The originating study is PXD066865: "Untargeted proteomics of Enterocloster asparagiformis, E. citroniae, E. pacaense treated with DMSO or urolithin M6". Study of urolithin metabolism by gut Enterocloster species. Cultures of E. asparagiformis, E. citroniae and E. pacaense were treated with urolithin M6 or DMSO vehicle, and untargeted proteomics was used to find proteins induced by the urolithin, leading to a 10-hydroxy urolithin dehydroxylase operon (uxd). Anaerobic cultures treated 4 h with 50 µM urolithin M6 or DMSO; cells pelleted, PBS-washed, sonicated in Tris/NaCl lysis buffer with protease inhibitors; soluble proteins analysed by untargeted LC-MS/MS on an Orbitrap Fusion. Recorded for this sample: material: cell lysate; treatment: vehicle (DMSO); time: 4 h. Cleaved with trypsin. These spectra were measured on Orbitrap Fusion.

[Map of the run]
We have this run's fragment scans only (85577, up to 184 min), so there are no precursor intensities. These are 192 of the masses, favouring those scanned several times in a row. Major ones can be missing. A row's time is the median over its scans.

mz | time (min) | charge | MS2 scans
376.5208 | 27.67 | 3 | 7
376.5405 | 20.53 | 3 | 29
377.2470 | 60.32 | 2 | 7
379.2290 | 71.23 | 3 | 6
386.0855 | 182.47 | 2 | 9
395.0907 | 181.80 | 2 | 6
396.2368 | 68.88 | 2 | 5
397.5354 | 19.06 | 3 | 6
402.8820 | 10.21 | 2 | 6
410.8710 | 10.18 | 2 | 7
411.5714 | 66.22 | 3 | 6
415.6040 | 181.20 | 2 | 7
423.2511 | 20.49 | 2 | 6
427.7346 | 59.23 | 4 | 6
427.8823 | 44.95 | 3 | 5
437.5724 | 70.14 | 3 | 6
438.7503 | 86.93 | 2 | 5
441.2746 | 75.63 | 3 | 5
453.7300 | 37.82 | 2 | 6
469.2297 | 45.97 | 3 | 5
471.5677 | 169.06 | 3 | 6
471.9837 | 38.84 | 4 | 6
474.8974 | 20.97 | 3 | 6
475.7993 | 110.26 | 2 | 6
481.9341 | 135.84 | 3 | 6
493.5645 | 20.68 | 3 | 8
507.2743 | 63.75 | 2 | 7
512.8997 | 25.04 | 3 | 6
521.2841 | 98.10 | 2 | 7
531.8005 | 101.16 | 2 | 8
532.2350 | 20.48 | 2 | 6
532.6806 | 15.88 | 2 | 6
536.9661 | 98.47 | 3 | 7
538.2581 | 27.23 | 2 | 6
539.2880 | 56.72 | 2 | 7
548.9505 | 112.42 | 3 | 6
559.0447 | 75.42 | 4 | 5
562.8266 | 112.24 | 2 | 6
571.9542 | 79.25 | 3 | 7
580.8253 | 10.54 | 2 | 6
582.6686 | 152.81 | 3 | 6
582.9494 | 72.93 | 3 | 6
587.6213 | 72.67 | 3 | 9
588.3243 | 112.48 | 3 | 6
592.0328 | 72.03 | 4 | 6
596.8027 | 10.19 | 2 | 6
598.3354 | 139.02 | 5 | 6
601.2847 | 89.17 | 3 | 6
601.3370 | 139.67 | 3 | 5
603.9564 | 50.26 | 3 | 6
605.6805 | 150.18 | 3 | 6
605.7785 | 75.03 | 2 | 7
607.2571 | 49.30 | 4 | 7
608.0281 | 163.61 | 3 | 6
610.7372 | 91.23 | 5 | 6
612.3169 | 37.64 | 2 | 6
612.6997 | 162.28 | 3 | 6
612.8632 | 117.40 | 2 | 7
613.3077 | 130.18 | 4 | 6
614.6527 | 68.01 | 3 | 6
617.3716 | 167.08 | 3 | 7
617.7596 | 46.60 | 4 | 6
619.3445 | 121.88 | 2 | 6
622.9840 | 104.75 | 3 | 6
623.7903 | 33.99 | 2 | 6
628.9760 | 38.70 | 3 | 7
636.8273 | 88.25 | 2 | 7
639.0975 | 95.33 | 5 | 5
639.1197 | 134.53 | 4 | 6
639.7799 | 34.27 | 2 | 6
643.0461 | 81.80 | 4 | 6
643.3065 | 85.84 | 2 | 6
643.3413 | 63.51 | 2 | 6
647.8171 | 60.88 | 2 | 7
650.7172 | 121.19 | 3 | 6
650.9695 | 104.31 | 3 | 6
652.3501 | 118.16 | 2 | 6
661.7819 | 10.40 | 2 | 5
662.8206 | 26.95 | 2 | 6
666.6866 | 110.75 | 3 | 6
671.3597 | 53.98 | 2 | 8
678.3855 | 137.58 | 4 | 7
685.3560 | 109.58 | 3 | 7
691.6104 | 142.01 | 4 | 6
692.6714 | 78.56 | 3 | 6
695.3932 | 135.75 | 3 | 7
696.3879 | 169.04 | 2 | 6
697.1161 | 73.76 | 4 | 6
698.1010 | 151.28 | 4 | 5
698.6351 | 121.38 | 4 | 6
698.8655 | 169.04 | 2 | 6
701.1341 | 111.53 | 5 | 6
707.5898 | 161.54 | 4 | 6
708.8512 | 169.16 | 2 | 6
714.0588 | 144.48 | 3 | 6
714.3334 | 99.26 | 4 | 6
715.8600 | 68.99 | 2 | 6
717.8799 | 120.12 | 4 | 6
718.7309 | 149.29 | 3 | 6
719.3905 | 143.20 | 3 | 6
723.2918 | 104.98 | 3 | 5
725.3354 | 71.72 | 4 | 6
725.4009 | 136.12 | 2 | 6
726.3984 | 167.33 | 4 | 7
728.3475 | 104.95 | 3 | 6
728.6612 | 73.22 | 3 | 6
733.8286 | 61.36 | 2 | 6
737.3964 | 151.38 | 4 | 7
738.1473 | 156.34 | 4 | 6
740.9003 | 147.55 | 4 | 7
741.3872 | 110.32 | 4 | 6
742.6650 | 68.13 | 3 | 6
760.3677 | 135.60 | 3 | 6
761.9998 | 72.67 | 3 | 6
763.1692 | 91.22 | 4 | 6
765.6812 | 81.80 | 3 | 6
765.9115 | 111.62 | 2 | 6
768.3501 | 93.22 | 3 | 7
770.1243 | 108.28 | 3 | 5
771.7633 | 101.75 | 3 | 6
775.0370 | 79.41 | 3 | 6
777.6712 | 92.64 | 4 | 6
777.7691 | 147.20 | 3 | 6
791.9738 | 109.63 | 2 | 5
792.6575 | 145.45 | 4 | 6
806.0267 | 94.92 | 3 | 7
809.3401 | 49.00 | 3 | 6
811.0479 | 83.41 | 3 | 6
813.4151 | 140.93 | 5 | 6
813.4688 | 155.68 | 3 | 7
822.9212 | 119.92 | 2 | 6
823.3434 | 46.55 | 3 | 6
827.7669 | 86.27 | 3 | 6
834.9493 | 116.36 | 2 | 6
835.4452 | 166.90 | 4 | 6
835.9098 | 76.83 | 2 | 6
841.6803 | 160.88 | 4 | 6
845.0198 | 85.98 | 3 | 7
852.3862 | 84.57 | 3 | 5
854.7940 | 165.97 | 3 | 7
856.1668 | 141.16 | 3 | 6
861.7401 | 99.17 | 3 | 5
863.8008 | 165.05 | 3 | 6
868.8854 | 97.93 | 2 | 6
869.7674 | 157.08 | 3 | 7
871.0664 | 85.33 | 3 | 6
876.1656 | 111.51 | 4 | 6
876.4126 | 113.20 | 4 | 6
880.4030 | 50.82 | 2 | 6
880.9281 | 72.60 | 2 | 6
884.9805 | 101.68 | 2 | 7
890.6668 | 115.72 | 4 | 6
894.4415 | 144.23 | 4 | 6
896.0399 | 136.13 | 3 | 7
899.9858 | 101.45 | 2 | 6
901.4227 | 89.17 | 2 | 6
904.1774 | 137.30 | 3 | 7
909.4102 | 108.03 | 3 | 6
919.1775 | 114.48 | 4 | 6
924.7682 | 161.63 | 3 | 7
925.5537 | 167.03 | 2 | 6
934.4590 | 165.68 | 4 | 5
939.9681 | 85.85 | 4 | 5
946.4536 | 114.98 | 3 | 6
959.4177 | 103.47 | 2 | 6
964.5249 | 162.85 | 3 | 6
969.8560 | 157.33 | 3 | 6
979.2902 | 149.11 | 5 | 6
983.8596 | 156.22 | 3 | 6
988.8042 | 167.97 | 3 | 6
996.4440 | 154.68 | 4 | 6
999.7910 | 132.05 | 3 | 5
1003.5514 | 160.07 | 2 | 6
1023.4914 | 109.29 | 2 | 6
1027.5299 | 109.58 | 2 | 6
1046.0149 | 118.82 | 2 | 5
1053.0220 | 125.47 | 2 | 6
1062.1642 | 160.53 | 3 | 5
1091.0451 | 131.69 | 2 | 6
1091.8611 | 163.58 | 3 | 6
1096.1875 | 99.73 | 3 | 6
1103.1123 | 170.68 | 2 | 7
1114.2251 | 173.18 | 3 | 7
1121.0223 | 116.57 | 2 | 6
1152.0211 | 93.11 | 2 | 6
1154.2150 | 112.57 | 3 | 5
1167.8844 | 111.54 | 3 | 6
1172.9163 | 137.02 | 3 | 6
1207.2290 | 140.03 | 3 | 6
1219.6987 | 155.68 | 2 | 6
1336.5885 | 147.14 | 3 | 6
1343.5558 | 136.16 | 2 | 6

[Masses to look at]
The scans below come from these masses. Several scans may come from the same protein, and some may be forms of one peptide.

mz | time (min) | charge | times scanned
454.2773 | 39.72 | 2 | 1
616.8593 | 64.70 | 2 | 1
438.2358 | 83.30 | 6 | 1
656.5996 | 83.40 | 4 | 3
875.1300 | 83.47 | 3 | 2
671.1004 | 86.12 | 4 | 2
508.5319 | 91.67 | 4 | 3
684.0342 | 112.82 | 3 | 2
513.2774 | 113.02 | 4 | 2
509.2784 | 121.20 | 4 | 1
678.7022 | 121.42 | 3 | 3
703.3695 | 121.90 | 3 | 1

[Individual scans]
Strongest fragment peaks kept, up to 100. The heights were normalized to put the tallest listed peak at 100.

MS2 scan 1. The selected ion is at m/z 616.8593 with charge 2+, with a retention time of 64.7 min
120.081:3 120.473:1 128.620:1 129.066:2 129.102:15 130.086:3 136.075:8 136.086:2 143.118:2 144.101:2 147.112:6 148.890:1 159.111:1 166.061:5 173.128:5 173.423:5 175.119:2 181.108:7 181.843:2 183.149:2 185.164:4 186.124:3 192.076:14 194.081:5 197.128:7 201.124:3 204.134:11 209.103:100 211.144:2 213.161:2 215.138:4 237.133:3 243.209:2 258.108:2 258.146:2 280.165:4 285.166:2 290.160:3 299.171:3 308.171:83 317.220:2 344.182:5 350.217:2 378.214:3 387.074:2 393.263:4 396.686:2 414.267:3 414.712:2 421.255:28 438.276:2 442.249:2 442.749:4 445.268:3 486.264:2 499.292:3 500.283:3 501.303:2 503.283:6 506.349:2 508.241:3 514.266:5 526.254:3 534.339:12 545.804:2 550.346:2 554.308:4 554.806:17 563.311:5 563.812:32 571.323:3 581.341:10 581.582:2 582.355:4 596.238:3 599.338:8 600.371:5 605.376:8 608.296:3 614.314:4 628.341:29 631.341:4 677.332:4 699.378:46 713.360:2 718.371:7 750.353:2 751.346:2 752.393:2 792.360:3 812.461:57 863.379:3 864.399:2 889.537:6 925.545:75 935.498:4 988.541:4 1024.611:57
Assignments:
  344.182 y3 +PID
  500.283 y4 +R
  571.323 y5 +A
  628.341 y6 +G
  699.378 y7 +A
  812.461 y8 +L
  925.545 y9 +I
  1024.611 y10 +V
  581.341 y11(2+) +H
  209.103 b2 +AH
  308.171 b3 +V
  421.255 b4 +I
  534.339 b5 +L
  605.376 b6 +A
  889.537 b9 +GAR
  445.268 b9(2+)
  550.346 b11(2+) +PI
  290.160 b3-H2O
  181.108 a2
  393.263 a4
  129.066 AG internal
  183.149 PI-CO internal
  185.164 VI-CO internal
  211.144 PI internal
  213.161 VI internal
  237.133 HV internal
  285.166 GAR internal
  350.217 HVI internal
Possible sequences: {"AHVILAGARPID": "99%"}

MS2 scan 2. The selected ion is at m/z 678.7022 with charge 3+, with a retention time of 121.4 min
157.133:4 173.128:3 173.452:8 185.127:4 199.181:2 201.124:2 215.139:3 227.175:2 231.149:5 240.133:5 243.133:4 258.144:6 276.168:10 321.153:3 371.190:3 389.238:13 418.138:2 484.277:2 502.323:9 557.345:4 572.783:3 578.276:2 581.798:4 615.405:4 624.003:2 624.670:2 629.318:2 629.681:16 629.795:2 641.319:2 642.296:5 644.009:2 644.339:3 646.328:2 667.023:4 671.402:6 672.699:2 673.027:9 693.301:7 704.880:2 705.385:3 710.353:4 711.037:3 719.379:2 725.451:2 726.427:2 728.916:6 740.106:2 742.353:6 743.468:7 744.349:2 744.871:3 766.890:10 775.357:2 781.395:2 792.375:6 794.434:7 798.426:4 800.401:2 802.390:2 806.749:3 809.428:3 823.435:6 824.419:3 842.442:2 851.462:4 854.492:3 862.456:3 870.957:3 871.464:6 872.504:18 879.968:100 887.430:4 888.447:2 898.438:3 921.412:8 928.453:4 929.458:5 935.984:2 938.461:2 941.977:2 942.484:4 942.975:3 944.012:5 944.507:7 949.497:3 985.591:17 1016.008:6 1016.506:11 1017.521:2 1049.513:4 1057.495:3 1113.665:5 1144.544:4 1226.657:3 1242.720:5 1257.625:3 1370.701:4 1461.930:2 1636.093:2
Assignments:
  389.238 y3 +LEK
  502.323 y4 +I
  615.405 y5 +I
  743.468 y6 +Q
  872.504 y7 +E
  985.591 y8 +L
  557.345 y9(2+) +K
  1242.720 y10 +E
  671.402 y11(2+) +V
  728.916 y12(2+) +D
  794.434 y13(2+) +M
  851.462 y14(2+) +N
  944.012 y16(2+) +KG
  629.681 y16(3+)
  276.168 b2 +FK
  578.276 b5 +GNM
  693.301 b6 +D
  792.375 b7 +V
  921.412 b8 +E
  1049.513 b9 +K
  581.798 b10(2+) +L
  646.328 b11(2+) +E
  710.353 b12(2+) +Q
  766.890 b13(2+) +I
  823.435 b14(2+) +I
  879.968 b15(2+) +L
  944.507 b16(2+) +E
  258.144 y2-H2O
  725.451 y6-H2O
  726.427 y6-NH3
  854.492 y7-H2O
  842.442 y14-H2O(2+)
  572.783 b10-H2O(2+)
  870.957 b15-H2O(2+)
  871.464 b15-NH3(2+)
  935.984 b16-NH3(2+)
  672.699 parent-H2O(3+)
  673.027 parent-NH3(3+)
  199.181 II-CO internal
  215.139 LE-CO internal
  227.175 II internal
  243.133 LE internal
  371.190 LEQ internal
  418.138 GNMD internal
  484.277 LEQI internal
Possible sequences: {"FKGNMDVEKLEQIILEK": "99%"}

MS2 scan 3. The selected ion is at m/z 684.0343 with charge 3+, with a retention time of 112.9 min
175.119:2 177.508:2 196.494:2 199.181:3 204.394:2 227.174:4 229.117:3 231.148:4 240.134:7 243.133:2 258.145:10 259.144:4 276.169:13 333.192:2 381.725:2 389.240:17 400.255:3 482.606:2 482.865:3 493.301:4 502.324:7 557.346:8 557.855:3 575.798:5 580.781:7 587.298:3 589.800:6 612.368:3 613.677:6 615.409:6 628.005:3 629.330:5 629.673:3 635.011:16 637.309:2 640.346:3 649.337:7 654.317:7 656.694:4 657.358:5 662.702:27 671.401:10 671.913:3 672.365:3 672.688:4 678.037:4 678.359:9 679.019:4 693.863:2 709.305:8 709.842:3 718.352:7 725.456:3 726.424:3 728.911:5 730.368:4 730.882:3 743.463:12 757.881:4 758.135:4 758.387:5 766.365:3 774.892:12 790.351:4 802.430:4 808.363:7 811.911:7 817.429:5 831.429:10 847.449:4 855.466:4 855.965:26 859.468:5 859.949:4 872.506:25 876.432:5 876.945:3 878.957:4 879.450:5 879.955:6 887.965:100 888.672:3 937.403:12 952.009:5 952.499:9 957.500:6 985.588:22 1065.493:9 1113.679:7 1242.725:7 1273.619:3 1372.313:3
Against scan 2, the neutral mass is about 16.00 Da heavier. The peaks in common include that scan's y5, y6, y7, y8, y9(2+), y10, y11(2+) and y12(2+). Moved by the same mass, divided by the ion's charge: that scan's b6 to 709.305, b7 to 808.363, b8 to 937.403, b9 to 1065.493, b10(2+) to 589.800.
Assignments:
  389.240 y3 +LEK
  502.324 y4 +I
  615.409 y5 +I
  743.463 y6 +Q
  872.506 y7 +E
  985.588 y8 +L
  493.301 y8(2+)
  1113.679 y9 +K
  557.346 y9(2+)
  1242.725 y10 +E
  671.401 y11(2+) +V
  728.911 y12(2+) +D
  802.430 y13(2+) +M[Oxidation]
  859.468 y14(2+) +N
  952.009 y16(2+) +KG
  635.011 y16(3+)
  276.169 b2 +FK
  333.192 b3 +G
  709.305 b6 +NM[Oxidation]D
  808.363 b7 +V
  937.403 b8 +E
  1065.493 b9 +K
  589.800 b10(2+) +L
  654.317 b11(2+) +E
  718.352 b12(2+) +Q
  774.892 b13(2+) +I
  831.429 b14(2+) +I
  887.965 b15(2+) +L
  952.499 b16(2+) +E
  258.145 y2-H2O
  725.456 y6-H2O
  855.466 y7-NH3
  259.144 b2-NH3
  790.351 b7-H2O
  580.781 b10-H2O(2+)
  709.842 b12-NH3(2+)
  766.365 b13-NH3(2+)
  878.957 b15-H2O(2+)
  879.450 b15-NH3(2+)
  662.702 parent-CH4SO(3+)
  678.037 parent-H2O(3+)
  678.359 parent-NH3(3+)
  199.181 II-CO internal
  227.174 II internal
  229.117 VE internal
  243.133 LE internal
  879.955 b15-NH3(2+)+i
Possible sequences: {"FKGNM[Oxidation]DVEKLEQIILEK": "99%"}

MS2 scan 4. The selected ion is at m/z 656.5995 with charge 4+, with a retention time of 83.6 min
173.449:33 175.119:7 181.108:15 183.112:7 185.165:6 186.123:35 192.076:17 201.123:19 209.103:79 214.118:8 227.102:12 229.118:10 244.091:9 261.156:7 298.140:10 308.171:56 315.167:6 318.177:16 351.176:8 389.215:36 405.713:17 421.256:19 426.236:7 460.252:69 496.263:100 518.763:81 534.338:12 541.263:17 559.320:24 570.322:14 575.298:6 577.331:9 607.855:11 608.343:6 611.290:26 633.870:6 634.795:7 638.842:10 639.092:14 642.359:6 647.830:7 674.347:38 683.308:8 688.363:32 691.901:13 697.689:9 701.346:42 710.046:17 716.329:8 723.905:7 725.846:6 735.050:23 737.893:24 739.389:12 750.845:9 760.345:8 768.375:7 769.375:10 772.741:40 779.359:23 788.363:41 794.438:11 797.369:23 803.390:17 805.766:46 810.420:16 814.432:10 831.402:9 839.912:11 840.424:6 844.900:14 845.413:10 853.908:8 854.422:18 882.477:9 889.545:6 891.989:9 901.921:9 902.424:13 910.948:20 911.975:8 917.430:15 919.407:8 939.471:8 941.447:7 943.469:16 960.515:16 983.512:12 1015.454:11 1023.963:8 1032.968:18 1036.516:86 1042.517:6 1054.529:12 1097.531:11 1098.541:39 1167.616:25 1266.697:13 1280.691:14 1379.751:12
Against scan 1, this peptide measures about 1390.66 Da heavier. Shared peaks include that scan's b2, b3, b4, b5 and b9.
Assignments:
  175.119 y1 +R
  496.263 y4 +PSH
  611.290 y5 +D
  739.389 y6 +K
  810.420 y7 +A
  405.713 y7(2+)
  939.471 y8 +E
  1036.516 y9 +P
  518.763 y9(2+)
  575.298 y10(2+) +I
  735.050 y20(3+)
  772.741 y21(3+) +I
  805.766 y22(3+) +V
  638.842 y23(4+) +H
  209.103 b2 +AH
  308.171 b3 +V
  421.256 b4 +I
  534.338 b5 +L
  889.545 b9
  607.855 b12(2+) +PID
  688.363 b13(2+) +C[+58.0055]
  737.893 b14(2+) +V
  794.438 b15(2+) +I
  710.046 b20(3+)
  181.108 a2
  201.123 ID-CO internal
  227.102 PE internal
  229.118 ID internal
  298.140 PEA internal
  315.167 AKD internal
  426.236 PEAK internal
  541.263 PEAKD internal
  639.092 y23(4+)+i
Possible sequences: {"AHVILAGARPIDC[+58.0055]VIPEAKDPSHR": "90%"}

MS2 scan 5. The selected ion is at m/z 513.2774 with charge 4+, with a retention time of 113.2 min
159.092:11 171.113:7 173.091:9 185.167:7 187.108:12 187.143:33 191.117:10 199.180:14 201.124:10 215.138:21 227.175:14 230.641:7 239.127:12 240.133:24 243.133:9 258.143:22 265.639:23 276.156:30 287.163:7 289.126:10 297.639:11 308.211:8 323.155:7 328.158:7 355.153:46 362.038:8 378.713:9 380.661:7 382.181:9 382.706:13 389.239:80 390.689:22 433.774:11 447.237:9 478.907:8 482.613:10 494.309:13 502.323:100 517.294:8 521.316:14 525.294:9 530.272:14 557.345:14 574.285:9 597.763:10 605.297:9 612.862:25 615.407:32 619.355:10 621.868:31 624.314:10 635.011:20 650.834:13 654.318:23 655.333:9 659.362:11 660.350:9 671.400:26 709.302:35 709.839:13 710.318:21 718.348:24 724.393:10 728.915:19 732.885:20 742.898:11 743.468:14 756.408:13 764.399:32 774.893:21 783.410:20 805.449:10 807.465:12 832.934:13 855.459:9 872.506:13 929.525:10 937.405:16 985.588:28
Same neutral mass as scan 3, at another charge and at about the same time. Shared peaks include that scan's y5, y6, y7, y8, y9(2+), y11(2+), y12(2+) and y16(3+).
Assignments:
  276.156 y2 +EK
  389.239 y3 +L
  502.323 y4 +I
  615.407 y5 +I
  308.211 y5(2+)
  743.468 y6 +Q
  872.506 y7 +E
  985.588 y8 +L
  557.345 y9(2+) +K
  621.868 y10(2+) +E
  671.400 y11(2+) +V
  728.915 y12(2+) +D
  635.011 y16(3+)
  447.237 b4
  297.639 b5(2+) +M[Oxidation]
  709.302 b6 +D
  355.153 b6(2+)
  937.405 b8 +VE
  654.318 b11(2+) +KLE
  718.348 b12(2+) +Q
  774.893 b13(2+) +I
  258.143 y2-H2O
  612.862 y10-H2O(2+)
  530.272 b5-CH4SO
  289.126 b5-NH3(2+)
  709.839 b12-NH3(2+)
  199.180 II-CO internal
  215.138 LE-CO internal
  227.175 II internal
  243.133 LE internal
Possible sequences: {"FKGNM[Oxidation]DVEKLEQIILEK": "99%"}

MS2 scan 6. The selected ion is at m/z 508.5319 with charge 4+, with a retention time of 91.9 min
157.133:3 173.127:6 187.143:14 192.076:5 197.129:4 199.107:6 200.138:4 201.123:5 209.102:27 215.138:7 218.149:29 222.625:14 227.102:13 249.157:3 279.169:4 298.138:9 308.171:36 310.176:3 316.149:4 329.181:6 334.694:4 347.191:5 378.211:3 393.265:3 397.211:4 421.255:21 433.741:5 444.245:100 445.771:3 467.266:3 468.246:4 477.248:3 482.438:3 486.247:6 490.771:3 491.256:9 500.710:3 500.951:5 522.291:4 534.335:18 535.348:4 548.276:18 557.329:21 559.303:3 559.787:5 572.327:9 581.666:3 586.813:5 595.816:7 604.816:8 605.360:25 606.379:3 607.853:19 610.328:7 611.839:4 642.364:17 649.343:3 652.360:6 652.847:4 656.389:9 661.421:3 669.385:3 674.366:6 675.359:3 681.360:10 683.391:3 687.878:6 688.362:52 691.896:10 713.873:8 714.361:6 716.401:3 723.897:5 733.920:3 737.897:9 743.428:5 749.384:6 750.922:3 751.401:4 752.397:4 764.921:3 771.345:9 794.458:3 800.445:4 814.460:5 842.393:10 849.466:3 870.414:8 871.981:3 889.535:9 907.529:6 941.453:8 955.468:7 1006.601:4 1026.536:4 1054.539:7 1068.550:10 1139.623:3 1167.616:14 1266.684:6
Against scan 4, this peptide measures about 592.27 Da lighter. The peaks in common include scan 4's b2, b3, b4, b5, b9, b12(2+), b13(2+) and b14(2+). Moved by the same mass, divided by the ion's charge: that scan's y7 to 218.149 (y2 here), y8 to 347.191 (y3 here), y9 to 444.245 (y4 here), y9(2+) to 222.625 (y4(2+) here), y10(2+) to 279.169 (y5(2+) here).
Assignments:
  218.149 y2 +AK
  347.191 y3 +E
  444.245 y4 +P
  222.625 y4(2+)
  557.329 y5 +I
  279.169 y5(2+)
  656.389 y6 +V
  713.873 y13(2+)
  749.384 y14(2+) +A
  490.771 y18(4+)
  209.102 b2 +AH
  308.171 b3 +V
  421.255 b4 +I
  534.335 b5 +L
  889.535 b9
  607.853 b12(2+) +PID
  688.362 b13(2+) +C[+58.0055]
  737.897 b14(2+) +V
  200.138 y2-H2O
  201.123 y2-NH3
  329.181 y3-H2O
  199.107 PE-CO internal
  227.102 PE internal
  298.138 PEA internal
Possible sequences: {"AHVILAGARPIDC[+58.0055]VIPEAK": "90%"}

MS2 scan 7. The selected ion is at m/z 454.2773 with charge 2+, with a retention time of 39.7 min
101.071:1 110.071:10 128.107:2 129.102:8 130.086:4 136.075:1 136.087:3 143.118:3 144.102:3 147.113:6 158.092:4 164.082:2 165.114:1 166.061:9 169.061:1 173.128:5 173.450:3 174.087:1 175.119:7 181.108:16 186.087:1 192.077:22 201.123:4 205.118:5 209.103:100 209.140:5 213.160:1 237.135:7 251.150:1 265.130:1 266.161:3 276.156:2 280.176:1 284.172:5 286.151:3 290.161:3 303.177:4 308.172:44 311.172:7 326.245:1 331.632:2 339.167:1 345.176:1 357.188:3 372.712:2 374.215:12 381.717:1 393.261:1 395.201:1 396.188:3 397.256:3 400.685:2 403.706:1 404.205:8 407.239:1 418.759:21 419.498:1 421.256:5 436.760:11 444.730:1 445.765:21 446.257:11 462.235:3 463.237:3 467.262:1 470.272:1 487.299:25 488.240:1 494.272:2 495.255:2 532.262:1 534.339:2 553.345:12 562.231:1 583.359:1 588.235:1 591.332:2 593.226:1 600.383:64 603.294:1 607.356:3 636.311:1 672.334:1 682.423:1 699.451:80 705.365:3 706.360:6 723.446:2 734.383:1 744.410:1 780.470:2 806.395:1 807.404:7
Compared with scan 1, the neutral mass is about 325.16 Da lighter. Shared peaks include scan 1's b2, b3, b4 and b5. Moved by the same mass: scan 1's y4 to 175.119 (y1 here), y6 to 303.177 (y3 here), y7 to 374.215 (y4 here), y8 to 487.299 (y5 here), y9 to 600.383 (y6 here).
Assignments:
  175.119 y1 +R
  303.177 y3 +GA
  374.215 y4 +A
  487.299 y5 +L
  600.383 y6 +I
  699.451 y7 +V
  418.759 y8(2+) +H
  209.103 b2 +AH
  308.172 b3 +V
  421.256 b4 +I
  534.339 b5 +L
  158.092 y1-NH3
  286.151 y3-NH3
  357.188 y4-NH3
  470.272 y5-NH3
  583.359 y6-NH3
  682.423 y7-NH3
  290.161 b3-H2O
  181.108 a2
  280.176 a3
  393.261 a4
  445.765 parent-NH3(2+)
  209.140 HV-CO internal
  213.160 VI internal
  237.135 HV internal
  326.245 VIL internal
  110.071 H immonium
Possible sequences: {"AHVILAGAR": "99%"}

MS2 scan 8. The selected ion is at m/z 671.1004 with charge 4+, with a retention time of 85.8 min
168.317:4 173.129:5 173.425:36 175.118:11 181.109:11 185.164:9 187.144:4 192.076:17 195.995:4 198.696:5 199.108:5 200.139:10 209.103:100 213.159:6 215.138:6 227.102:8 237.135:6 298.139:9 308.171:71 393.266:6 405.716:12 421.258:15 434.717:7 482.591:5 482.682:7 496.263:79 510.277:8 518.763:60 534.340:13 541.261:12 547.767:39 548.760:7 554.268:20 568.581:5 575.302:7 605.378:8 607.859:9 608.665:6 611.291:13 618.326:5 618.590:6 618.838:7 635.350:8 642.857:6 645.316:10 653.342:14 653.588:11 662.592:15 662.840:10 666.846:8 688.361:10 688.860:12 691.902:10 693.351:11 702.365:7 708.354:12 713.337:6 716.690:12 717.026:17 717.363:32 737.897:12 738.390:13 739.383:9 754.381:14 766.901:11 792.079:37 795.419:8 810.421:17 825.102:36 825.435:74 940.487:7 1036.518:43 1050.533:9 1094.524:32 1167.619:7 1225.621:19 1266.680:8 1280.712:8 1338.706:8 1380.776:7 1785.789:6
Assignments: no assignments
Possible sequences: no peptide assigned

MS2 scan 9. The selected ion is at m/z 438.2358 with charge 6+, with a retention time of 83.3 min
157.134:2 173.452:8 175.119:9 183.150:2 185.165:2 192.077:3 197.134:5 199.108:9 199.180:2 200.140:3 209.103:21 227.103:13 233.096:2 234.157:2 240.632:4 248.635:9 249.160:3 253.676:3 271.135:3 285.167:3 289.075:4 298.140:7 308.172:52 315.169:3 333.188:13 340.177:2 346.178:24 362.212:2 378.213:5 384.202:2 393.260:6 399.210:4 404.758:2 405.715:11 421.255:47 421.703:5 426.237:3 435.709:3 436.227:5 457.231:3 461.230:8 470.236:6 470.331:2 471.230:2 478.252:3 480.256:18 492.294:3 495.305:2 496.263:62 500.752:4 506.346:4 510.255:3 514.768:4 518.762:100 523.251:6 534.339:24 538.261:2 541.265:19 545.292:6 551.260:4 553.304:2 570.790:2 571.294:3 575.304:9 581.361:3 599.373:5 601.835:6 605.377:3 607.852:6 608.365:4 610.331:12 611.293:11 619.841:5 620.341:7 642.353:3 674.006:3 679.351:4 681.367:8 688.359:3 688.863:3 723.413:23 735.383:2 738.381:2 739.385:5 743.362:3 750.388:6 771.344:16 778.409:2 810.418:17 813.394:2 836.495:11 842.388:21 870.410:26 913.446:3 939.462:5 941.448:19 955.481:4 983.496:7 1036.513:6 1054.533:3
Assignments:
  175.119 y1 +R
  399.210 y3 +SH
  496.263 y4 +P
  248.635 y4(2+)
  611.293 y5 +D
  739.385 y6 +K
  810.418 y7 +A
  405.715 y7(2+)
  939.462 y8 +E
  470.236 y8(2+)
  1036.513 y9 +P
  518.762 y9(2+)
  346.178 y9(3+)
  575.304 y10(2+) +I
  209.103 b2 +AH
  308.172 b3 +V
  421.255 b4 +I
  534.339 b5 +L
  605.377 b6 +A
  607.852 b12(2+)
  688.359 b13(2+) +C[+58.0055]
  478.252 y4-H2O
  461.230 y8-H2O(2+)
  679.351 b13-H2O(2+)
  393.260 a4
  506.346 a5
  199.108 PE-CO internal
  200.140 AK internal
  227.103 PE internal
  285.167 GAR internal
  298.140 PEA internal
  315.169 AKD internal
  426.237 PEAK internal
  471.230 C[+58.0055]VIP internal
  541.265 PEAKD internal
  688.863 b13(2+)+i
Possible sequences: {"AHVILAGARPIDC[+58.0055]VIPEAKDPSHR picked at isotope +1": "90%"}

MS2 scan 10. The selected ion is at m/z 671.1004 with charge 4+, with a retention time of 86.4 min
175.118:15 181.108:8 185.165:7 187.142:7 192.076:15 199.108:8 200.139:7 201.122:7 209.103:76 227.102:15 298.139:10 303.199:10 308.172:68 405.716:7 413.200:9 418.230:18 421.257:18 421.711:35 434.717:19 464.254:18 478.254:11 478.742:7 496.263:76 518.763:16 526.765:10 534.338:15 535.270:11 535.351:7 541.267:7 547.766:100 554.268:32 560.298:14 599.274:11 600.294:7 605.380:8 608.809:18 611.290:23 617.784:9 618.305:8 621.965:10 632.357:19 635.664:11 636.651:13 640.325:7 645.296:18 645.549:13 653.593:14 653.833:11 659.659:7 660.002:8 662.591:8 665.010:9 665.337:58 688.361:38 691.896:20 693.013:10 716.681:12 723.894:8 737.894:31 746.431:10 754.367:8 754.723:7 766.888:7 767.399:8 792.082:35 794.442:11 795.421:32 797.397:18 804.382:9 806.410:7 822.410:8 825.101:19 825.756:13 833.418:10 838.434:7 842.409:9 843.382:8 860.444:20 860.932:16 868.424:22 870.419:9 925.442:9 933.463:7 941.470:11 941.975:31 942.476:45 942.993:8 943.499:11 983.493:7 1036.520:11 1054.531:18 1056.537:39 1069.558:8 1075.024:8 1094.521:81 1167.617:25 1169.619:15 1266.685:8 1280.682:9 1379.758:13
Assignments:
  175.118 y1 +R
  496.263 y4 +PSH
  611.290 y5 +D
  797.397 y6 +K[+58.0055]
  868.424 y7 +A
  434.717 y7(2+)
  1094.521 y9 +PE
  547.766 y9(2+)
  653.833 y11(2+) +VI
  693.013 y18(3+)
  716.681 y19(3+) +A
  792.082 y21(3+) +IL
  825.101 y22(3+) +V
  209.103 b2 +AH
  308.172 b3 +V
  421.257 b4 +I
  534.338 b5 +L
  605.380 b6 +A
  688.361 b13(2+)
  737.894 b14(2+) +V
  794.442 b15(2+) +I
  942.993 b18(2+) +PEA
  478.254 y4-H2O
  181.108 a2
  199.108 PE-CO internal
  227.102 PE internal
  298.139 PEA internal
  943.499 b18(2+)+i
Possible sequences: {"AHVILAGARPIDC[+58.0055]VIPEAK[+58.0055]DPSHR": "40%"}

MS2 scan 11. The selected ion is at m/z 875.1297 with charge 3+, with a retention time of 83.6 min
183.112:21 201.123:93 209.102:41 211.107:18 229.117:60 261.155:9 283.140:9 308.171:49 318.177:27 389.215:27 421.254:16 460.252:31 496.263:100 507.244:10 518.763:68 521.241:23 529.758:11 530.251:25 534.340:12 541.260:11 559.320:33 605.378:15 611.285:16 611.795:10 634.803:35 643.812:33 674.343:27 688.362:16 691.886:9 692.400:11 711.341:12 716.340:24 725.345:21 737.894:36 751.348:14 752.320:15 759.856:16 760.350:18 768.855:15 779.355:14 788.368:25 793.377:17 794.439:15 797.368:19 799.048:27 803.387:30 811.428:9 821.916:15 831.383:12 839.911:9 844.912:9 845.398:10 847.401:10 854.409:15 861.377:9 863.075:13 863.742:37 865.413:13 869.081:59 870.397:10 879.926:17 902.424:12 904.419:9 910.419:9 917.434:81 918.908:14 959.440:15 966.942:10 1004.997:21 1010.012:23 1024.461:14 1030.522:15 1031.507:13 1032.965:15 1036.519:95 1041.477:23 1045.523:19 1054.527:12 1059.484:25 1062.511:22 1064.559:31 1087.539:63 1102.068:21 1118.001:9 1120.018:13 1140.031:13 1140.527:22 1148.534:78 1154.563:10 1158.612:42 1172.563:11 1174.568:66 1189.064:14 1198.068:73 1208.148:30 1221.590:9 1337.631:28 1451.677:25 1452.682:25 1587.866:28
Same neutral mass as scan 4, at another charge and at about the same time. The peaks in common include scan 4's b5, b13(2+), b14(2+), b15(2+), y4, y5, y9 and y9(2+).
Assignments:
  496.263 y4
  611.285 y5 +D
  1036.519 y9
  518.763 y9(2+)
  1010.012 y18(2+)
  1045.523 y19(2+) +A
  1102.068 y20(2+) +L
  1158.612 y21(2+) +I
  1208.148 y22(2+) +V
  209.102 b2 +AH
  308.171 b3 +V
  421.254 b4 +I
  534.340 b5 +L
  605.378 b6 +A
  688.362 b13(2+)
  737.894 b14(2+) +V
  1587.866 b15 +I
  794.439 b15(2+)
  1064.559 b20(2+)
  541.260 PEAKD internal
Possible sequences: {"AHVILAGARPIDC[+58.0055]VIPEAKDPSHR": "90%"}
Apparently also in the isolation window: EVVGDDHIGHINYSGLNEDVAAGNK/3 at m/z 875.08, with b2 229.117, y2 261.155, y3 318.177, y4 389.215, y5 460.252, y6 559.320, y7 674.343, b7 752.320, y8 803.387, y9 917.434, y10 1030.522, b10 1059.484, y11 1087.539, b11 1172.563, y12 1174.568, y13 1337.631, y14 1451.677

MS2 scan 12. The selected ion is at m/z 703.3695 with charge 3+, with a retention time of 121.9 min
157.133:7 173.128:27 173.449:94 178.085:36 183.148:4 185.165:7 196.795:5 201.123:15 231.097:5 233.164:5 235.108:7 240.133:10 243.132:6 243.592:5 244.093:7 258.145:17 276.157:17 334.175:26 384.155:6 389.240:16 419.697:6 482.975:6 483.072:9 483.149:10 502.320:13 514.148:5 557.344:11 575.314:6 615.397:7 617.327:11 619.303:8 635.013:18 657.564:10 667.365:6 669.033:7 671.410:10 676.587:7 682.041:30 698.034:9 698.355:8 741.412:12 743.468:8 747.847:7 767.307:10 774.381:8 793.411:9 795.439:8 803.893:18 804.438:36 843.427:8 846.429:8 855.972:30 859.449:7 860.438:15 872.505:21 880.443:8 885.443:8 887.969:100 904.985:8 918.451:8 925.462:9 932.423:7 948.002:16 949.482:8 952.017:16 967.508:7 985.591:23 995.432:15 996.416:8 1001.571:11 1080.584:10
Compared with scan 3, the neutral mass is about 58.01 Da heavier. The peaks in common include that scan's y4, y5, y6, y7, y8, y9(2+), y11(2+) and y14(2+). Shifted by that mass, divided by the ion's charge: scan 3's b2 to 334.175, b6 to 767.307, b13(2+) to 803.893, b14(2+) to 860.438.
Assignments:
  276.157 y2 +EK
  389.240 y3 +L
  502.320 y4 +I
  615.397 y5 +I
  743.468 y6 +Q
  872.505 y7 +E
  985.591 y8 +L
  557.344 y9(2+) +K
  671.410 y11(2+) +VE
  859.449 y14(2+) +NM[Oxidation]D
  887.969 y15(2+) +G
  334.175 b2 +FK[Carboxymethyl]
  767.307 b6
  384.155 b6(2+)
  995.432 b8 +VE
  803.893 b13(2+)
  860.438 b14(2+) +I
  258.145 y2-H2O
  855.972 y15-CH4SO(2+)
  682.041 parent-CH4SO(3+)
Possible sequences: {"FK[Carboxymethyl]GNM[Oxidation]DVEKLEQIILEK": "65%"}

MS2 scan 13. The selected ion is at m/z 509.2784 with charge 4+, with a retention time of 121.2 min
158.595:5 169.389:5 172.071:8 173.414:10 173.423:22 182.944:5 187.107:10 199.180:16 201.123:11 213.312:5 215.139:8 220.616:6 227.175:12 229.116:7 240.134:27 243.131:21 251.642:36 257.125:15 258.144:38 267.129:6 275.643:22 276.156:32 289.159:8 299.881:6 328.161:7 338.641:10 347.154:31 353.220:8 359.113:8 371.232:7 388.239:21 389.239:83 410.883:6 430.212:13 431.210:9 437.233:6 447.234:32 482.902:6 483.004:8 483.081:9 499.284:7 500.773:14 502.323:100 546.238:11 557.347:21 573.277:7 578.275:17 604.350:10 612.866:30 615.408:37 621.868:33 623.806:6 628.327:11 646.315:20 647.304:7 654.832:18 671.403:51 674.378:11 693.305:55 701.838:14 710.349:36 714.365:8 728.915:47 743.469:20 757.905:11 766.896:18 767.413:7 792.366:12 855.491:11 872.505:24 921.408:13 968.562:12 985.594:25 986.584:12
Same neutral mass as scan 2, in a different charge state and at about the same time. Recurring here: that scan's y4, y5, y6, y7, y8, y9(2+), y11(2+) and y12(2+).
Assignments:
  276.156 y2 +EK
  389.239 y3 +L
  502.323 y4 +I
  615.408 y5 +I
  743.469 y6 +Q
  872.505 y7 +E
  985.594 y8 +L
  557.347 y9(2+) +K
  621.868 y10(2+) +E
  671.403 y11(2+) +V
  728.915 y12(2+) +D
  447.234 b4
  578.275 b5 +M
  693.305 b6 +D
  347.154 b6(2+)
  792.366 b7 +V
  921.408 b8 +E
  646.315 b11(2+) +KLE
  710.349 b12(2+) +Q
  766.896 b13(2+) +I
  258.144 y2-H2O
  371.232 y3-H2O
  968.562 y8-NH3
  612.866 y10-H2O(2+)
  430.212 b4-NH3
  338.641 b6-NH3(2+)
  701.838 b12-NH3(2+)
  172.071 GN internal
  199.180 II-CO internal
  201.123 VE-CO internal
  227.175 II internal
  229.116 VE internal
  431.210 KGNM internal
  499.284 KLEQ internal
Possible sequences: {"FKGNMDVEKLEQIILEK": "99%"}

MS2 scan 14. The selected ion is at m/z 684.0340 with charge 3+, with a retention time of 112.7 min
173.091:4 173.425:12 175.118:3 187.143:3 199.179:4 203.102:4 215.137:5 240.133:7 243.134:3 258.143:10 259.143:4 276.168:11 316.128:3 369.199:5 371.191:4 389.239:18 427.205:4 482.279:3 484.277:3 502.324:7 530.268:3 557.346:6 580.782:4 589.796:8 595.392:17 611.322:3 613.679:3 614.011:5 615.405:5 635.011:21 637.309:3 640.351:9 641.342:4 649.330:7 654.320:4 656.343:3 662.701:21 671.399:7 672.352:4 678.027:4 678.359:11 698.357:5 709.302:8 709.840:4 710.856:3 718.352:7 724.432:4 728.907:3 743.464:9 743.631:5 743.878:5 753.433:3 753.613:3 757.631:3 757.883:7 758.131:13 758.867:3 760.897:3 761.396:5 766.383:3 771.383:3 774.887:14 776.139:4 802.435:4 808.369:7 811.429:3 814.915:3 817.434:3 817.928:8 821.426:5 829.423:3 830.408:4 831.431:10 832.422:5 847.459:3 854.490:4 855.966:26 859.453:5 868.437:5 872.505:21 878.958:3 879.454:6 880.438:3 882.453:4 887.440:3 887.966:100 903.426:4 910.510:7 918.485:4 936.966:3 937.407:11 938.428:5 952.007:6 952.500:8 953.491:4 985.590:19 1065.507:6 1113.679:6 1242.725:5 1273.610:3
Same neutral mass as scan 5, in a different charge state and at about the same time. Shared peaks include that scan's y5, y6, y7, y8, y9(2+), y11(2+), y12(2+) and y16(3+).
Assignments:
  389.239 y3 +LEK
  502.324 y4 +I
  615.405 y5 +I
  743.464 y6 +Q
  872.505 y7 +E
  985.590 y8 +L
  1113.679 y9 +K
  557.346 y9(2+)
  1242.725 y10 +E
  671.399 y11(2+) +V
  728.907 y12(2+) +D
  802.435 y13(2+) +M[Oxidation]
  859.453 y14(2+) +N
  952.007 y16(2+) +KG
  635.011 y16(3+)
  276.168 b2 +FK
  709.302 b6
  808.369 b7 +V
  937.407 b8 +E
  1065.507 b9 +K
  589.796 b10(2+) +L
  654.320 b11(2+) +E
  718.352 b12(2+) +Q
  774.887 b13(2+) +I
  831.431 b14(2+) +I
  887.966 b15(2+) +L
  952.500 b16(2+) +E
  258.143 y2-H2O
  854.490 y7-H2O
  259.143 b2-NH3
  530.268 b5-CH4SO
  580.782 b10-H2O(2+)
  709.840 b12-NH3(2+)
  766.383 b13-NH3(2+)
  878.958 b15-H2O(2+)
  879.454 b15-NH3(2+)
  662.701 parent-CH4SO(3+)
  678.027 parent-H2O(3+)
  678.359 parent-NH3(3+)
  215.137 LE-CO internal
  243.134 LE internal
  371.191 LEQ internal
  484.277 LEQI internal
Possible sequences: {"FKGNM[Oxidation]DVEKLEQIILEK": "99%"}

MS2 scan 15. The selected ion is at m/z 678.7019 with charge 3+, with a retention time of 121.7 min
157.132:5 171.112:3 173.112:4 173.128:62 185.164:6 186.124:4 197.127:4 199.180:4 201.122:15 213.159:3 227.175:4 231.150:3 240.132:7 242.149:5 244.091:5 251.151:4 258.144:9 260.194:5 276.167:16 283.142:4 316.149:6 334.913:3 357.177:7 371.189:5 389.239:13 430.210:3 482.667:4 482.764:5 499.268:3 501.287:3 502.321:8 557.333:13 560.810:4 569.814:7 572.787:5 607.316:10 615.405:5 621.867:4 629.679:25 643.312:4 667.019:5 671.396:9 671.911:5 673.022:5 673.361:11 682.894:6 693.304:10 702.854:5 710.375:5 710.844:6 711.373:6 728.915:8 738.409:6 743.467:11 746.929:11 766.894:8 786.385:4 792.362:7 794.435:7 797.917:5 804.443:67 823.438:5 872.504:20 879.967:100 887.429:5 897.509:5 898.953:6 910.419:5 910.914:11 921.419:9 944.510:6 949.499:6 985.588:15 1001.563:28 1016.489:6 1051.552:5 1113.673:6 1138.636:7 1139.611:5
Same neutral mass as scan 13, at another charge and at about the same time. The peaks in common include that scan's y4, y5, y6, y7, y8, y10(2+), y11(2+) and y12(2+).
Assignments:
  389.239 y3 +LEK
  502.321 y4 +I
  615.405 y5 +I
  743.467 y6 +Q
  872.504 y7 +E
  985.588 y8 +L
  1113.673 y9 +K
  621.867 y10(2+) +E
  671.396 y11(2+) +V
  728.915 y12(2+) +D
  794.435 y13(2+) +M
  629.679 y16(3+) +KGN
  276.167 b2 +FK
  693.304 b6
  792.362 b7 +V
  921.419 b8 +E
  766.894 b13(2+)
  823.438 b14(2+) +I
  879.967 b15(2+) +L
  944.510 b16(2+) +E
  258.144 y2-H2O
  430.210 b4-NH3
  572.787 b10-H2O(2+)
  673.022 parent-NH3(3+)
  371.189 LEQ internal
  673.361 parent-NH3(3+)+i
Possible sequences: {"FKGNMDVEKLEQIILEK": "99%"}

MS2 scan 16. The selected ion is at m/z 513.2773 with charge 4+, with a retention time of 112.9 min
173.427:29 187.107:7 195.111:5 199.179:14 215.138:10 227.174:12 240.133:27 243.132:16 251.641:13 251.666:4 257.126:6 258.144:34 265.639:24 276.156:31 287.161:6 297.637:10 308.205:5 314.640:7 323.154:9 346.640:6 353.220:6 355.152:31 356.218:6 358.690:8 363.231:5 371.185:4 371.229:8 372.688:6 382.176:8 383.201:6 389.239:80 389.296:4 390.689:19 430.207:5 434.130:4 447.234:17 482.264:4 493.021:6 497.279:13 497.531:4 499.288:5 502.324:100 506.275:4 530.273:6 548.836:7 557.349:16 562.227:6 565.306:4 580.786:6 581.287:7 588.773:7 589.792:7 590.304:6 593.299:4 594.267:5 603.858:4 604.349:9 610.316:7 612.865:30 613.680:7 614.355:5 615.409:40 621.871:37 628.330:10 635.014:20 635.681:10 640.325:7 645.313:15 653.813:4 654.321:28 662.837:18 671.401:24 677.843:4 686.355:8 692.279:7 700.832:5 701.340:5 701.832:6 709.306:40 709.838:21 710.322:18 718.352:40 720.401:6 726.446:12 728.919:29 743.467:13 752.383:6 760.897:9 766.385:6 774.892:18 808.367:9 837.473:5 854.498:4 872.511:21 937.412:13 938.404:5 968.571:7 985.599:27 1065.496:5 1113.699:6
The same neutral mass as scan 14, at another charge and at about the same time. Shared peaks include scan 14's y6, y7, y8, y9, y9(2+), y11(2+), y12(2+) and y16(3+).
Assignments:
  276.156 y2 +EK
  389.239 y3 +L
  502.324 y4 +I
  251.666 y4(2+)
  615.409 y5 +I
  308.205 y5(2+)
  743.467 y6 +Q
  872.511 y7 +E
  985.599 y8 +L
  1113.699 y9 +K
  557.349 y9(2+)
  621.871 y10(2+) +E
  671.401 y11(2+) +V
  728.919 y12(2+) +D
  635.014 y16(3+)
  447.234 b4
  594.267 b5 +M[Oxidation]
  297.637 b5(2+)
  709.306 b6 +D
  355.152 b6(2+)
  808.367 b7 +V
  937.412 b8 +E
  1065.496 b9 +K
  589.792 b10(2+) +L
  654.321 b11(2+) +E
  718.352 b12(2+) +Q
  774.892 b13(2+) +I
  258.144 y2-H2O
  371.229 y3-H2O
  726.446 y6-NH3
  363.231 y6-H2O(2+)
  854.498 y7-H2O
  968.571 y8-NH3
  548.836 y9-NH3(2+)
  612.865 y10-H2O(2+)
  720.401 y12-NH3(2+)
  430.207 b4-NH3
  530.273 b5-CH4SO
  692.279 b6-NH3
  346.640 b6-NH3(2+)
  580.786 b10-H2O(2+)
  581.287 b10-NH3(2+)
  645.313 b11-H2O(2+)
  709.838 b12-NH3(2+)
  766.385 b13-NH3(2+)
  497.279 parent-CH4SO(4+)
  199.179 II-CO internal
  227.174 II internal
  356.218 ILE internal
  499.288 KLEQ internal
  497.531 parent-CH4SO(4+)+i
Possible sequences: {"FKGNM[Oxidation]DVEKLEQIILEK": "99%"}

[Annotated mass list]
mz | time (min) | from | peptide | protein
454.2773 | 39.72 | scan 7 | AHVILAGAR | Tryptophanase (A0A3E2VBV3)
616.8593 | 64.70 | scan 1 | AHVILAGARPID | Tryptophanase (A0A3E2VBV3)
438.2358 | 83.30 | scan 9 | AHVILAGARPIDC[+58.0055]VIPEAKDPSHR picked at isotope +1 | Tryptophanase (A0A3E2VBV3)
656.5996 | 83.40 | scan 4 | AHVILAGARPIDC[+58.0055]VIPEAKDPSHR | Tryptophanase (A0A3E2VBV3)
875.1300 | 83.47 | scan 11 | AHVILAGARPIDC[+58.0055]VIPEAKDPSHR | Tryptophanase (A0A3E2VBV3)
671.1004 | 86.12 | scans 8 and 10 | AHVILAGARPIDC[+58.0055]VIPEAK[+58.0055]DPSHR (only a guess) | Tryptophanase (A0A3E2VBV3), if the peptide is right
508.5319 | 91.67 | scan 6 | AHVILAGARPIDC[+58.0055]VIPEAK | Tryptophanase (A0A3E2VBV3)
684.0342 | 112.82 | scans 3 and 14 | FKGNM[Oxidation]DVEKLEQIILEK | Tryptophanase (A0A3E2VBV3)
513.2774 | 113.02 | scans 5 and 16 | FKGNM[Oxidation]DVEKLEQIILEK | Tryptophanase (A0A3E2VBV3)
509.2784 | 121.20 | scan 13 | FKGNMDVEKLEQIILEK | Tryptophanase (A0A3E2VBV3)
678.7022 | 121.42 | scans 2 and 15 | FKGNMDVEKLEQIILEK | Tryptophanase (A0A3E2VBV3)
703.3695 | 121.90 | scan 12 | FK[Carboxymethyl]GNM[Oxidation]DVEKLEQIILEK (uncertain) | Tryptophanase (A0A3E2VBV3), if the peptide is right

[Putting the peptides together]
- Scans 1, 2, 3, 4, 5, 6, 7, 9, 11, 13, 14, 15 and 16: 5 peptides of Tryptophanase (ABID13_005285, A0A3E2VBV3, Enterocloster citroniae). These scans cover residues 130-153 and 156-172 of its 463 residues. Scans 10 and 12 may belong here too.